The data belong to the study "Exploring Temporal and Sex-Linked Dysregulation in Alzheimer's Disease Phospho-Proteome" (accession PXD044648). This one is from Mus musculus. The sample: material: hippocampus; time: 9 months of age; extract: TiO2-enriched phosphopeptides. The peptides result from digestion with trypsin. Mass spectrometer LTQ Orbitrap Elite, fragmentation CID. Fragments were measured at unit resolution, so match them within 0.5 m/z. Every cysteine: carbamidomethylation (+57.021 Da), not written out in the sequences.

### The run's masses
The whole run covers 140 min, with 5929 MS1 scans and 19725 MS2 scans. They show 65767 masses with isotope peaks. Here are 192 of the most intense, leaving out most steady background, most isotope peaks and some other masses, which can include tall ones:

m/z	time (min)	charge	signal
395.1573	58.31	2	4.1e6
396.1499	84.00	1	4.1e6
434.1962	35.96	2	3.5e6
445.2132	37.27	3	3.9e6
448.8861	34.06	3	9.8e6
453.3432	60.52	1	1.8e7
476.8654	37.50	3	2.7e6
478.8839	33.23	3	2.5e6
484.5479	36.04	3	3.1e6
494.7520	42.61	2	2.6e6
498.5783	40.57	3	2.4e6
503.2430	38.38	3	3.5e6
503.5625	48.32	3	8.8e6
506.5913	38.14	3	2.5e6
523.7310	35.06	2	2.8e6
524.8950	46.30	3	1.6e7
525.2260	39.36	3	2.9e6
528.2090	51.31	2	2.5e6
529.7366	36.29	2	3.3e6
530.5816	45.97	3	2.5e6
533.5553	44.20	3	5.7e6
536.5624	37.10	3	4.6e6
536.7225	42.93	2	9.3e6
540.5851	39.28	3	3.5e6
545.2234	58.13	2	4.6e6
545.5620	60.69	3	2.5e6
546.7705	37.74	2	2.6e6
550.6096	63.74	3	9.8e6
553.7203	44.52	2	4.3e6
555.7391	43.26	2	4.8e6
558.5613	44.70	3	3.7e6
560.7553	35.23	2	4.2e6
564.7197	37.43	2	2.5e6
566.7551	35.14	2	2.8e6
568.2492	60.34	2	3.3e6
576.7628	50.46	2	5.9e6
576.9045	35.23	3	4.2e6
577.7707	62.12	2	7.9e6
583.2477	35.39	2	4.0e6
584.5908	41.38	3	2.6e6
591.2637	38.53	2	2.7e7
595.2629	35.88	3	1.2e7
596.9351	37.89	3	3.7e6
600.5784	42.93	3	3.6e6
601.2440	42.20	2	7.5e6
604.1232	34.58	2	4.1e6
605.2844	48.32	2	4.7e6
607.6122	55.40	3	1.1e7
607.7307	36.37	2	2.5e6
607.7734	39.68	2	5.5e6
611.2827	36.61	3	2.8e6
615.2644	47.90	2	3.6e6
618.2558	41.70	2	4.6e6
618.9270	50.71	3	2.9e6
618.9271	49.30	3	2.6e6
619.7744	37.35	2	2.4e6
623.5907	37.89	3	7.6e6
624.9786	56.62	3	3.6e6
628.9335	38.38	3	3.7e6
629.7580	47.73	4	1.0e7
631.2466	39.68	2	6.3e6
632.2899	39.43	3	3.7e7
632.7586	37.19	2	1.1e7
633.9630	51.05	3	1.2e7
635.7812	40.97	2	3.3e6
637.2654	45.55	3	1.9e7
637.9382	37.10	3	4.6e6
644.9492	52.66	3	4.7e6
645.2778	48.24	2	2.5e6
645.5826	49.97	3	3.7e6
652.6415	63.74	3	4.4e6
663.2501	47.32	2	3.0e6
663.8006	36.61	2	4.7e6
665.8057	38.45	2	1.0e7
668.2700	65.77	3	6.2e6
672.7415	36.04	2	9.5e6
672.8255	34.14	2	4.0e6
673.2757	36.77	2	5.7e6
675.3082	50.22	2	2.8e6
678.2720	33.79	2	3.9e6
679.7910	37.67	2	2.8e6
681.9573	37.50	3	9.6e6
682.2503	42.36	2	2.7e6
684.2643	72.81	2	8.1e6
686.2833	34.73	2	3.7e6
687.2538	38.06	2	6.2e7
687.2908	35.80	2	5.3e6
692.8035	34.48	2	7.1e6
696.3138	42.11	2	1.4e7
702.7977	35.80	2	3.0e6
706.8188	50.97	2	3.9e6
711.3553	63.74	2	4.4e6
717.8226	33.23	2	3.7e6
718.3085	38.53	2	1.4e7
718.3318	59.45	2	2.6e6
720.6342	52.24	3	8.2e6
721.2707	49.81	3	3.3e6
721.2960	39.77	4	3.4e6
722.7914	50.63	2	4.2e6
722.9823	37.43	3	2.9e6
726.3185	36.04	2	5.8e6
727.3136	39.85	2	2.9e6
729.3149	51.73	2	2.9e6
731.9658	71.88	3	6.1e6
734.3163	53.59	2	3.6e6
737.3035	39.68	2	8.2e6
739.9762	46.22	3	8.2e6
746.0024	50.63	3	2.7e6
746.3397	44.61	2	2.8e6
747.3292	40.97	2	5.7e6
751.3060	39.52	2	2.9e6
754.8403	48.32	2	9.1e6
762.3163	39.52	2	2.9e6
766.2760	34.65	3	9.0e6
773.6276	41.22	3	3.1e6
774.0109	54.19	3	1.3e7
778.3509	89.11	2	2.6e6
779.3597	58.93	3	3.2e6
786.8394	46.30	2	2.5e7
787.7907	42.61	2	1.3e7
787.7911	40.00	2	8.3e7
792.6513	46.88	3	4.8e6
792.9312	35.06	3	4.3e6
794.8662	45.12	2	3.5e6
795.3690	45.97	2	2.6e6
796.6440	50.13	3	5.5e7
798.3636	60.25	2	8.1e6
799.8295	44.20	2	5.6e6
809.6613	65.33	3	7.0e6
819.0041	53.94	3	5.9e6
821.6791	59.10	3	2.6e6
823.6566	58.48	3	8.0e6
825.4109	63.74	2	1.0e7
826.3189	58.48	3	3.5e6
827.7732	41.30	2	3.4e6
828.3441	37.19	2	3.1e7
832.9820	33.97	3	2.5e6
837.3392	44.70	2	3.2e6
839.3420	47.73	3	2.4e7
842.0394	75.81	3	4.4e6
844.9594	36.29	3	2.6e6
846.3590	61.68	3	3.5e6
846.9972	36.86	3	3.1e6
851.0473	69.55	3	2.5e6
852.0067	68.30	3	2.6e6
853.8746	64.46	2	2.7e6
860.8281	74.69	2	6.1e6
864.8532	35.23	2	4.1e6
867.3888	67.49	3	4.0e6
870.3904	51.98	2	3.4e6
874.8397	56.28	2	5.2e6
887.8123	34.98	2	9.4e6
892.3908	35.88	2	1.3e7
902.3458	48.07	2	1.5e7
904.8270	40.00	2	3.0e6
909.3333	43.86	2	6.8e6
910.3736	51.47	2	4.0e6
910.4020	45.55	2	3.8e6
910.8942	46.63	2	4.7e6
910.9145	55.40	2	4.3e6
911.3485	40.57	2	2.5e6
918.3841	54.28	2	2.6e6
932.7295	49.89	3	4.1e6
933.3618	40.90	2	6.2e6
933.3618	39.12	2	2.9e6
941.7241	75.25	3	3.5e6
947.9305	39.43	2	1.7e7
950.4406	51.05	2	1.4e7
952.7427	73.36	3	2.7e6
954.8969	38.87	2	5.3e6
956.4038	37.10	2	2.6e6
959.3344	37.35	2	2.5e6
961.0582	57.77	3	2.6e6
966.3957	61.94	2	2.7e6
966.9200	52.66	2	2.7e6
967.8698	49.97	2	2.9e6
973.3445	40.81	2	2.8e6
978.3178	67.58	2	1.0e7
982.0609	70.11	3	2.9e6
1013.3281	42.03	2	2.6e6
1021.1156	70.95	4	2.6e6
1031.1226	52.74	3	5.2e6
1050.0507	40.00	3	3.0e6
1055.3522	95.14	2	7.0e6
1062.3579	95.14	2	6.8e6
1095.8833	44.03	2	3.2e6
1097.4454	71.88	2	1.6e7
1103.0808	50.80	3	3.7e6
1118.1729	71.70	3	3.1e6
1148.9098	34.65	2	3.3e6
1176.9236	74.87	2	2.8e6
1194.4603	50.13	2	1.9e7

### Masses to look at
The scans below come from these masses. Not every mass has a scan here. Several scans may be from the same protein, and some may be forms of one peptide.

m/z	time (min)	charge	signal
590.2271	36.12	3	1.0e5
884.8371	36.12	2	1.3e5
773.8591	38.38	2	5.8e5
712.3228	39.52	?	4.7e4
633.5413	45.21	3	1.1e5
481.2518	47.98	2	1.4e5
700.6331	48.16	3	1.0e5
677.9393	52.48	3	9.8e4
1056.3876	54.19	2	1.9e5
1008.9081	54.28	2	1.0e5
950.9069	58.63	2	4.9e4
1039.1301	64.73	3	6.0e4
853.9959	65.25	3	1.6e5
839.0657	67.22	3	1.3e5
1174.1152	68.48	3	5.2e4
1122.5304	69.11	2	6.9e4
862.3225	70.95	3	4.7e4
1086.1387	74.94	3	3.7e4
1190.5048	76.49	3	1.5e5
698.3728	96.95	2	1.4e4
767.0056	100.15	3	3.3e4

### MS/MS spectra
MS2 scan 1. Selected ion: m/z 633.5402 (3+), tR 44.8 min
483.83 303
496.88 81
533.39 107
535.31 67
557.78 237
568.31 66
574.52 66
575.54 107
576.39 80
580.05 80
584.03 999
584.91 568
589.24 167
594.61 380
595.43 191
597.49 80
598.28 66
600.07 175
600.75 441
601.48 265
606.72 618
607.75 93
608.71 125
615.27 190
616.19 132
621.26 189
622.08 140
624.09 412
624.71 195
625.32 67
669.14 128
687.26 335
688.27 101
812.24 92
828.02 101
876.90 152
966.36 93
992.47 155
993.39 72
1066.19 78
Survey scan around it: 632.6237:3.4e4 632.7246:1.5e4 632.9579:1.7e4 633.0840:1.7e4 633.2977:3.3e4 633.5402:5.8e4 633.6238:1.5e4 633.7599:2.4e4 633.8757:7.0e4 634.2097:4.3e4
Ions assigned: 687.26: b6 | 600.07: b10(2+) | 812.24: b13(2+) | 876.90: b14(2+) | 828.02: b14-98(2+) | 600.75: parent-98(3+) | 688.27: b6 M+1
Proposed peptides:
1) EEEEGIS[Phospho]QESS[Phospho]EEEQ (confidence 30%)
2) EEEEGIS[Phospho]QES[Phospho]SEEEQ (confidence 25%)
Localization is not certain.

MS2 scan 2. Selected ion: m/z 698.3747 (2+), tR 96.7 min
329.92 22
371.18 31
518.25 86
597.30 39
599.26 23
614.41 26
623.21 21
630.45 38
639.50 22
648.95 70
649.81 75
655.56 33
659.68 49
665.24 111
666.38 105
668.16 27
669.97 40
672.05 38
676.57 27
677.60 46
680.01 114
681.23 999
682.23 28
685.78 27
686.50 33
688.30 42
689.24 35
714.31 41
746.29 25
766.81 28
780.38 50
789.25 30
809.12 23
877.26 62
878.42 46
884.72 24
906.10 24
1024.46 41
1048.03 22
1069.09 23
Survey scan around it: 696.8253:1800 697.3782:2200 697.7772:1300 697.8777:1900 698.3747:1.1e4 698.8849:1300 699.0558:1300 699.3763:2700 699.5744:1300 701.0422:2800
Ions assigned: none
Proposed peptides: not identified

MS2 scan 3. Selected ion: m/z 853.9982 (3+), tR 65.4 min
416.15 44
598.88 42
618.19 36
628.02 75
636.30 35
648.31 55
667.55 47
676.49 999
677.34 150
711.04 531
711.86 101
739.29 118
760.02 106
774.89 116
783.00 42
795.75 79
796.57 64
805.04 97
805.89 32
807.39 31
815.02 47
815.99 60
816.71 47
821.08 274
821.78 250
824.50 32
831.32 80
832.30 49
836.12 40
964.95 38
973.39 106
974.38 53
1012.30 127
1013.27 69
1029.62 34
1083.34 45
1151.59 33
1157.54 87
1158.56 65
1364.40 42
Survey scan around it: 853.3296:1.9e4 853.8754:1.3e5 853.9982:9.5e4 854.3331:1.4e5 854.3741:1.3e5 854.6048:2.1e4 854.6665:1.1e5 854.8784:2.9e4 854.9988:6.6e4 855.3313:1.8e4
Ions assigned: 831.32: y7 | 416.15: y7(2+) | 1012.30: y8 | 1083.34: y9 | 598.88: y10(2+) | 1151.59: y19(2+) | 618.19: b11(2+) | 1364.40: b12 | 739.29: b13(2+) | 774.89: b14(2+) | 676.49: b18(3+) | 973.39: b9-18 | 821.78: parent-98(3+) | 832.30: y7 M+1 | 1013.27: y8 M+1
Proposed peptides:
1) GSNPFEDEDDEELAT[Phospho]PEAEEEK (confidence 90%)

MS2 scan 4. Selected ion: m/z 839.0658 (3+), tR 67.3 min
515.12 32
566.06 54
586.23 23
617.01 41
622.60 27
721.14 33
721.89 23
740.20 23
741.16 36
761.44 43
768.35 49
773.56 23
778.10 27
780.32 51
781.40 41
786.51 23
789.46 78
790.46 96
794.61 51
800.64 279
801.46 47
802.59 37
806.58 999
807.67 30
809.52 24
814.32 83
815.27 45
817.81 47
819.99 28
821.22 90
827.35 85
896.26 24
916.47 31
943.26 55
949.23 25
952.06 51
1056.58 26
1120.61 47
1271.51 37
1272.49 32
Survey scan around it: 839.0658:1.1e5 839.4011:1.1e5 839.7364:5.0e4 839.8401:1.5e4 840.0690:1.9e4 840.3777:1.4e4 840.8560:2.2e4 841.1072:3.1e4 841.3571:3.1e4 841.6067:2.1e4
Ions assigned: 814.32: y7 | 1056.58: y9 | 1271.51: y11 | 761.44: y13(2+) | 916.47: y16(2+) | 952.06: y17(2+) | 800.64: y21(3+) | 1120.61: b20(2+) | 790.46: b21(3+) | 515.12: b5-98 | 586.23: b6-98 | 896.26: b9-98 | 806.58: parent-98(3+) | 815.27: y7 M+1 | 1272.49: y11 M+1
Proposed peptides:
1) DRSSS[Phospho]APNVHINTIEPVNIDEK (confidence 35%)
2) DRS[Phospho]SSAPNVHINTIEPVNIDEK (confidence 35%)
3) DRSS[Phospho]SAPNVHINTIEPVNIDEK (confidence 25%)
Localization is not certain.

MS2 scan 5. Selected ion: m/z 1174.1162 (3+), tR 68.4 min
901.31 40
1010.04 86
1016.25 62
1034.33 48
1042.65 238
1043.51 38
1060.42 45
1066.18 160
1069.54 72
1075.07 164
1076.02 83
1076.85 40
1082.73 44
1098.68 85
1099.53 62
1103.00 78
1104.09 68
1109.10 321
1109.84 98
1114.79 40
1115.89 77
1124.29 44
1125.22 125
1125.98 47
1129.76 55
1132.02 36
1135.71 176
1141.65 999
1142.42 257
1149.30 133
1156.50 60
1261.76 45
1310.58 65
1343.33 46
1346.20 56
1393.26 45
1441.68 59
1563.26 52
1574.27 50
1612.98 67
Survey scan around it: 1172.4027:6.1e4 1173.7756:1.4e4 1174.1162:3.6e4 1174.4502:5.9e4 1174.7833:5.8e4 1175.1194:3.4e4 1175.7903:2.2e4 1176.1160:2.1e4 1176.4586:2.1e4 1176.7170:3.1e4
Ions assigned: 901.31: y8 | 1016.25: y9 | 1010.04: y16(2+) | 1441.68: y23(2+) | 1098.68: y27(3+) | 1310.58: b21(2+) | 1346.20: b22(2+) | 1563.26: y26-98(2+) | 1261.76: b21-98(2+) | 1574.27: b27-98(2+) | 1042.65: y26-98(3+) or y25(3+) | 1141.65: parent-98(3+)
Proposed peptides:
1) LLAPEDVKQS[Phospho]PDEFCHS[Phospho]DFEDASQGS[Phospho]DTR (confidence 35%)
2) LLAPEDVKQS[Phospho]PDEFCHS[Phospho]DFEDAS[Phospho]QGSDTR (confidence 20%)
3) LLAPEDVKQS[Phospho]PDEFCHS[Phospho]DFEDASQGSDT[Phospho]R (confidence 15%)
Localization is not certain.

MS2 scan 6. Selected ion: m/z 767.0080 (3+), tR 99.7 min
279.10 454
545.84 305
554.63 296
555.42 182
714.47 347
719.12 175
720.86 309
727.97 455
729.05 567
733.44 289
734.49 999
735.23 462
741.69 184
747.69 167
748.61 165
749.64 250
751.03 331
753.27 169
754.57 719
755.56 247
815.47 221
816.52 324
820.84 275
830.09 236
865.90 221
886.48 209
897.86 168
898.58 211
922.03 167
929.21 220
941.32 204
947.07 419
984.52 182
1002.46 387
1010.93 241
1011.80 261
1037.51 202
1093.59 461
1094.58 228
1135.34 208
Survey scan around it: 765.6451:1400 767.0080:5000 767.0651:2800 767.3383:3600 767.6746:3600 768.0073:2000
Ions assigned: 279.10: y2 | 754.57: y6 | 1093.59: y9 | 1135.34: b9 | 830.09: b14(2+) | 947.07: b16(2+) | 1037.51: b9-98 | 554.63: b10-98(2+) | 820.84: b14-18(2+) | 816.52: b15-98(2+) | 897.86: b16-98(2+) | 1010.93: b17(2+) or b18-98(2+) | 734.49: parent-98(3+) | 755.56: y6 M+1 | 1094.58: y9 M+1
Proposed peptides:
1) TFCGT[Phospho]PDYIAPEIIAYQPY (confidence 55%)

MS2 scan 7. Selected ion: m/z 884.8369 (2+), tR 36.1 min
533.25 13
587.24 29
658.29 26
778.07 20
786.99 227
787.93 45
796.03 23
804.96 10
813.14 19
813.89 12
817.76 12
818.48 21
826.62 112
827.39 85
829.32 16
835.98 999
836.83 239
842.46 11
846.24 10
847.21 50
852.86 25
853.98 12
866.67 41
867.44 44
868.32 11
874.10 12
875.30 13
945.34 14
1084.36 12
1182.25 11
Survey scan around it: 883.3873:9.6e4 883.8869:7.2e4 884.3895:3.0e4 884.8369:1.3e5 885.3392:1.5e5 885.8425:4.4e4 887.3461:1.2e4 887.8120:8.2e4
Ions assigned: 587.24: b5 | 658.29: b6 | 846.24: y8-98 | 1084.36: y10-98 | 842.46: b8-98 | 835.98: parent-98(2+)
Proposed peptides:
1) RETTVAS[Phospho]DS[Phospho]EEEAGK (confidence 90%)

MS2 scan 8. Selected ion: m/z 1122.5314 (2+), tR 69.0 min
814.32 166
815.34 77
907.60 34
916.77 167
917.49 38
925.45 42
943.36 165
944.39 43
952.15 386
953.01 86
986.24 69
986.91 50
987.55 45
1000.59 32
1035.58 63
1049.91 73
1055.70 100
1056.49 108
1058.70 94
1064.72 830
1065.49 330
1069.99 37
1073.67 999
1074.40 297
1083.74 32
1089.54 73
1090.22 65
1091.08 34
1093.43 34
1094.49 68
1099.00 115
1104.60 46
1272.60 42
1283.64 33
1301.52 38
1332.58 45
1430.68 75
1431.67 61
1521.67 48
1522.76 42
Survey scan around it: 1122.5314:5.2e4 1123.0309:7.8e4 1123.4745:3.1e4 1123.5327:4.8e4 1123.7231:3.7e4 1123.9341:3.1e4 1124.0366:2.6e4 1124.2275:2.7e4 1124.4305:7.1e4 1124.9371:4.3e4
Ions assigned: 814.32: y7 | 943.36: y8 | 1056.49: y9 | 1521.67: y13 | 916.77: y16(2+) | 952.15: y17(2+) | 1035.58: y18(2+) | 1301.52: b12 | 1430.68: b13 | 925.45: y8-18 | 1332.58: b13-98 | 1000.59: b19-98(2+) | 1073.67: parent-98(2+) | 815.34: y7 M+1 | 944.39: y8 M+1 | 1431.67: b13 M+1 | 1522.76: y13 M+1
Proposed peptides:
1) SSS[Phospho]APNVHINTIEPVNIDEK (confidence 60%)
2) S[Phospho]SSAPNVHINTIEPVNIDEK (confidence 20%)
3) SS[Phospho]SAPNVHINTIEPVNIDEK (confidence 5%)
Localization is not certain.

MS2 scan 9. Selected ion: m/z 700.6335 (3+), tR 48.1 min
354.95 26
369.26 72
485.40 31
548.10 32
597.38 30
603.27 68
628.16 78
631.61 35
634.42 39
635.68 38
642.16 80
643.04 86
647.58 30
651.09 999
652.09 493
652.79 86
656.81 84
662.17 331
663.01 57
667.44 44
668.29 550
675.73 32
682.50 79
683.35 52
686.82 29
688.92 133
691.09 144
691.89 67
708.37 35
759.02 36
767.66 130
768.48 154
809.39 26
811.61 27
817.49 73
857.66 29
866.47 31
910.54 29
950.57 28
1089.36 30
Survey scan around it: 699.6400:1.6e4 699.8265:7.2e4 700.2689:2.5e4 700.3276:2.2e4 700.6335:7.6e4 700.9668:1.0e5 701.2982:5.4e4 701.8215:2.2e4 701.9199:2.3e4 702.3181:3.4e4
Ions assigned: 369.26: y3 | 708.37: y6 | 485.40: y8(2+) | 642.16: y12(2+) | 691.09: y13(2+) | 767.66: y15(2+) | 811.61: y16(2+) | 910.54: y18(2+) | 548.10: b5-18 | 597.38: b13-98(2+) | 668.29: parent-98(3+)
Proposed peptides:
1) [Acetyl]-AS[Phospho]PTSPGPEGGACTPQNPPR (confidence 75%)
2) [Acetyl]-ASPTS[Phospho]PGPEGGACTPQNPPR (confidence 20%)
Localization is not certain.

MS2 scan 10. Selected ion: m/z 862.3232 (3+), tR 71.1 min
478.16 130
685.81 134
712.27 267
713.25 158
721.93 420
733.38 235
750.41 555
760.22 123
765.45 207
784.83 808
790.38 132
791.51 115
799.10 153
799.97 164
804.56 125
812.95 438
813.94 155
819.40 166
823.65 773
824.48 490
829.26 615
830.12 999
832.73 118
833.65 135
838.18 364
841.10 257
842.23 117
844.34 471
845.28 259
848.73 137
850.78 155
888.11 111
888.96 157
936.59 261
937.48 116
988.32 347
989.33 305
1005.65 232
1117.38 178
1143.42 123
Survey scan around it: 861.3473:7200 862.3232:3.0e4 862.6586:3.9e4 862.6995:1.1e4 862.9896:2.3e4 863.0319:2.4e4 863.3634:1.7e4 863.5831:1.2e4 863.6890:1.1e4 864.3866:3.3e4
Ions assigned: 478.16: y4 | 712.27: y6 | 841.10: y7 | 988.32: y8 | 1117.38: y9 | 721.93: y12(2+) | 765.45: y13(2+) | 760.22: b6 | 1143.42: b9 | 799.10: b13(2+) | 685.81: b12-98(2+) | 750.41: b13-98(2+) | 790.38: b13-18(2+) | 823.65: b14-98(2+) | 1005.65: b17-98(2+) | 713.25: y6 M+1 | 842.23: y7 M+1
Proposed peptides:
1) KDS[Phospho]EGYS[Phospho]ESPDLEFEYADTDK (confidence 40%)
2) KDS[Phospho]EGYSES[Phospho]PDLEFEYADTDK (confidence 20%)
3) KDSEGYS[Phospho]ES[Phospho]PDLEFEYADTDK (confidence 10%)
4) KDS[Phospho]EGY[Phospho]SESPDLEFEYADTDK (confidence 10%)
Localization is not certain.

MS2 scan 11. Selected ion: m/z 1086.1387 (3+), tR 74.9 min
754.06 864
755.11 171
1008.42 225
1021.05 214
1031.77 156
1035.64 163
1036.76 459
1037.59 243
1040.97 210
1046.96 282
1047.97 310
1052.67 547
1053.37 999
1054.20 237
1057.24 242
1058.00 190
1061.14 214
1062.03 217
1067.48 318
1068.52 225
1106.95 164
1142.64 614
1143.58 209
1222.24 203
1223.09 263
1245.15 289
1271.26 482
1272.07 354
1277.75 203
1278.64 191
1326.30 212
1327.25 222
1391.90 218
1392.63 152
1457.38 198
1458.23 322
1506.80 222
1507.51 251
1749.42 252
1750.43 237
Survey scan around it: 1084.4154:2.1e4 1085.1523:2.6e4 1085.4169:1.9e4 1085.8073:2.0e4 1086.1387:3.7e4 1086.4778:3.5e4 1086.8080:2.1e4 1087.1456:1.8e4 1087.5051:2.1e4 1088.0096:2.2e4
Ions assigned: 1142.64: y11 | 1506.80: y15 | 754.06: y15(2+) | 1245.15: y23(2+) | 1749.42: b14 | 1106.95: b20-98(2+) | 1057.24: b19-98(2+) or b18(2+) | 1053.37: parent-98(3+) | 1143.58: y11 M+1 | 1750.43: b14 M+1
Proposed peptides:
1) CYSVQEPS[Phospho]EDSEEEPPAVPVVVAESQSAR selected as M+1 (confidence 25%)
2) CYSVQEPSEDS[Phospho]EEEPPAVPVVVAESQSAR selected as M+1 (confidence 20%)
3) CYS[Phospho]VQEPSEDSEEEPPAVPVVVAESQSAR selected as M+1 (confidence 15%)
Localization is not certain.

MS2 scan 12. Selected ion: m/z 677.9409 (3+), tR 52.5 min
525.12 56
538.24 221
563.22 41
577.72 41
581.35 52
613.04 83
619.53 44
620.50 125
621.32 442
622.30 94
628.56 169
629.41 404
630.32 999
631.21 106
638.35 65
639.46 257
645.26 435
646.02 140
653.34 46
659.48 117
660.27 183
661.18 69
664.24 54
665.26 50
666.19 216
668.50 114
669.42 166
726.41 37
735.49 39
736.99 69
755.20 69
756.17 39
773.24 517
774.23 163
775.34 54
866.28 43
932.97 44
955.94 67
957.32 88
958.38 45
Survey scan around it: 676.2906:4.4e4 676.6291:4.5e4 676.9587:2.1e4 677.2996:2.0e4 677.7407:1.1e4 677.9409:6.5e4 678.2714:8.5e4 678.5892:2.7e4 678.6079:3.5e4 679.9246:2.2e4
Ions assigned: 538.24: y9(2+) | 630.32: y11(2+) | 735.49: y13(2+) | 563.22: b6 | 660.27: b7 | 773.24: b8 | 957.32: b10 | 621.32: y11-18(2+) | 755.20: b8-18 | 645.26: parent-98(3+) | 661.18: b7 M+1 | 756.17: b8-18 M+1 | 774.23: b8 M+1 | 958.38: b10 M+1
Proposed peptides:
1) M[Oxidation]GPSSSPIPSPS[Phospho]PS[Phospho]PTDSK (confidence 40%)
2) M[Oxidation]GPSSSPIPSPS[Phospho]PSPTDS[Phospho]K (confidence 15%)
3) M[Oxidation]GPSSSPIPS[Phospho]PSPS[Phospho]PTDSK (confidence 10%)
4) M[Oxidation]GPSSSPIPSPSPS[Phospho]PTDS[Phospho]K (confidence 5%)
Localization is not certain.

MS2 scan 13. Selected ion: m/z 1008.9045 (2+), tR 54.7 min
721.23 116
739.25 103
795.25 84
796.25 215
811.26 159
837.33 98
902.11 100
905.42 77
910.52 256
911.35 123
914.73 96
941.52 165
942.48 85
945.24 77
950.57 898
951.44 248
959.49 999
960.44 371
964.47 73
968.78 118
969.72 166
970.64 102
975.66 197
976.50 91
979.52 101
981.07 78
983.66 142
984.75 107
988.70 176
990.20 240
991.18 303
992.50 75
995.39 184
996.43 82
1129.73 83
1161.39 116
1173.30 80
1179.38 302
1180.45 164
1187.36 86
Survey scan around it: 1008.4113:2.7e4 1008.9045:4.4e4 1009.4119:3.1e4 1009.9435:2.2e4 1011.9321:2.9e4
Ions assigned: 811.26: y7 | 995.39: y9 | 1179.38: y11 | 837.33: b8 | 1161.39: y11-18 | 905.42: y17-18(2+) | 739.25: b8-98 | 1187.36: b12-18 | 959.49: parent-98(2+) | 996.43: y9 M+1 | 1180.45: y11 M+1
Proposed peptides:
1) MGPSSS[Phospho]PIPSPSPS[Phospho]PTDSK selected as M+1 (confidence 30%)
2) MGPSSS[Phospho]PIPSPS[Phospho]PSPTDSK selected as M+1 (confidence 10%)
3) MGPSSS[Phospho]PIPSPSPSPTDS[Phospho]K selected as M+1 (confidence 10%)
4) MGPSSS[Phospho]PIPSPSPSPT[Phospho]DSK selected as M+1 (confidence 5%)
Localization is not certain.

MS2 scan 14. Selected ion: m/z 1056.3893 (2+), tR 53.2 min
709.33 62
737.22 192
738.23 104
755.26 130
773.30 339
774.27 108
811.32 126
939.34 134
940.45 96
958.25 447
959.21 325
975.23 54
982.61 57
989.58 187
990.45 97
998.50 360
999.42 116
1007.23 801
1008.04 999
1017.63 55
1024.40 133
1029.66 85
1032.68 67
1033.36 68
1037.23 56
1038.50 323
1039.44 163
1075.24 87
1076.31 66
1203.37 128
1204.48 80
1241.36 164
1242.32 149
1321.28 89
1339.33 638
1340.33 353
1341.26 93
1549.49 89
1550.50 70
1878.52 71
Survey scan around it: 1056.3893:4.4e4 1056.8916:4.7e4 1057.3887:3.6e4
Ions assigned: 811.32: y7 | 1075.24: y9 | 1339.33: y11 | 1549.49: y13 | 773.30: b8 | 1037.23: b10 | 1878.52: b17 | 1241.36: y11-98 | 1321.28: y11-18 | 755.26: b8-18 | 939.34: b10-98 | 1203.37: b12-98 | 1007.23: parent-98(2+) | 774.27: b8 M+1 | 940.45: b10-98 M+1 | 1076.31: y9 M+1 | 1204.48: b12-98 M+1 | 1340.33: y11 M+1 | 1550.50: y13 M+1
Proposed peptides:
1) M[Oxidation]GPSSSPIPS[Phospho]PS[Phospho]PS[Phospho]PTDSK (confidence 40%)
2) M[Oxidation]GPSSSPIPS[Phospho]PS[Phospho]PSPTDS[Phospho]K (confidence 25%)
3) M[Oxidation]GPSSSPIPSPS[Phospho]PS[Phospho]PTDS[Phospho]K (confidence 5%)
4) M[Oxidation]GPSSSPIPS[Phospho]PSPS[Phospho]PTDS[Phospho]K (confidence 5%)
Localization is not certain.

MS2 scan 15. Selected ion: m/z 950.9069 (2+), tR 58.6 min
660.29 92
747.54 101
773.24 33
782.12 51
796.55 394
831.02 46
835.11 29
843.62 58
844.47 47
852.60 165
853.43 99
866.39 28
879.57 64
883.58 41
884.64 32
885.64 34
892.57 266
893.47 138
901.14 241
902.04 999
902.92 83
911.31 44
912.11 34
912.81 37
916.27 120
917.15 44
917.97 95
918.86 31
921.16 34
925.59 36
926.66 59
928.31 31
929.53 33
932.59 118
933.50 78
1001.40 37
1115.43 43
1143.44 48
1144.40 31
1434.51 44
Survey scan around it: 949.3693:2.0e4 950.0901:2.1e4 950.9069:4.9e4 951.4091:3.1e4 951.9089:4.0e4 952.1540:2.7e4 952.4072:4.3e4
Ions assigned: 660.29: y5 | 773.24: y6 | 1001.40: y8 | 796.55: y14(2+) | 747.54: y14-98(2+) | 831.02: y15-98(2+) | 866.39: y16-98(2+) | 1143.44: b12-98 | 902.04: parent-98(2+) | 1144.40: b12-98 M+1
Proposed peptides:
1) AAS[Phospho]PPASAS[Phospho]DLIEQQQK (confidence 60%)
2) AAS[Phospho]PPAS[Phospho]ASDLIEQQQK (confidence 35%)
Localization is not certain.

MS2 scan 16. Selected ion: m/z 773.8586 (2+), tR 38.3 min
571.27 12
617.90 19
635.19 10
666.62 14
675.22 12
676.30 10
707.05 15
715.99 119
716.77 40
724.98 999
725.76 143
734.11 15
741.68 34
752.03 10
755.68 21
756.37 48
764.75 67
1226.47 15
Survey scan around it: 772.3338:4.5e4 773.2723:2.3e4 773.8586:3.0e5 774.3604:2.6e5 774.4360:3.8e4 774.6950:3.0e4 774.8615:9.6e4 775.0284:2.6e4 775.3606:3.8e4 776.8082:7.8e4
Ions assigned: 1226.47: b11 | 724.98: parent-98(2+) | 764.75: parent-18(2+)
Proposed peptides:
1) TLTSGS[Phospho]RESNISSK (confidence 30%)
2) TLTS[Phospho]GSRESNISSK (confidence 20%)
3) TLT[Phospho]SGSRESNISSK (confidence 20%)
4) TLTSGSRES[Phospho]NISSK (confidence 10%)
Localization is not certain.

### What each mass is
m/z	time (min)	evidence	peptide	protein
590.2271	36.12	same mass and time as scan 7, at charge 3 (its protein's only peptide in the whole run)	RETTVAS[Phospho]DS[Phospho]EEEAGK	Iws1 (rests on one peptide)
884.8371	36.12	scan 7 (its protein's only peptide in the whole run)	RETTVAS[Phospho]DS[Phospho]EEEAGK	Iws1 (rests on one peptide)
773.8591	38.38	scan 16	TLTSGS[Phospho]RESNISSK (site uncertain)	Kctd16
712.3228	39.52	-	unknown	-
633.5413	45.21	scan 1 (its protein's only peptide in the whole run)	EEEEGIS[Phospho]QESS[Phospho]EEEQ (only a guess)	Hmga1, if the peptide is right (rests on one peptide)
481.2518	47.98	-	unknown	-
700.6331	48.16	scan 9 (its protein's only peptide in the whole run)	[Acetyl]-AS[Phospho]PTSPGPEGGACTPQNPPR (site uncertain)	Ank2 (rests on one peptide)
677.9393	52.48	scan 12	M[Oxidation]GPSSSPIPSPS[Phospho]PS[Phospho]PTDSK (only a guess)	Prkcg, if the peptide is right
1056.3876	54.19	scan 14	M[Oxidation]GPSSSPIPS[Phospho]PS[Phospho]PS[Phospho]PTDSK (only a guess)	Prkcg, if the peptide is right
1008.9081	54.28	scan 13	MGPSSS[Phospho]PIPSPSPS[Phospho]PTDSK selected as M+1 (only a guess)	Prkcg, if the peptide is right
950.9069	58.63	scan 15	AAS[Phospho]PPASAS[Phospho]DLIEQQQK (site uncertain)	Strip1
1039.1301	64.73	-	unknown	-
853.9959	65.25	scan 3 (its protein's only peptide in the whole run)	GSNPFEDEDDEELAT[Phospho]PEAEEEK	Exoc8 (rests on one peptide)
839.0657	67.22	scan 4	DRSSS[Phospho]APNVHINTIEPVNIDEK (site uncertain)	Braf
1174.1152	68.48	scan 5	LLAPEDVKQS[Phospho]PDEFCHS[Phospho]DFEDASQGS[Phospho]DTR (only a guess)	Kctd16, if the peptide is right
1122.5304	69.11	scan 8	SSS[Phospho]APNVHINTIEPVNIDEK (site uncertain)	Braf
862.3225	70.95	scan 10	KDS[Phospho]EGYS[Phospho]ESPDLEFEYADTDK (only a guess)	Strip1, if the peptide is right
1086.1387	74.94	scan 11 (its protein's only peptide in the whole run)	CYSVQEPS[Phospho]EDSEEEPPAVPVVVAESQSAR selected as M+1 (only a guess)	Aatk, if the peptide is right (rests on one peptide)
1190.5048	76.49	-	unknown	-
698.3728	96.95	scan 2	unknown	-
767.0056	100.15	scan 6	TFCGT[Phospho]PDYIAPEIIAYQPY (uncertain)	Prkcg (or a close relative), if the peptide is right

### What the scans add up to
- Scans 4 and 8: 2 peptides of Isoform 1 of Serine/threonine-protein kinase B-raf (Braf, P28028-1). These scans cover residues 344-365 of its 804 residues.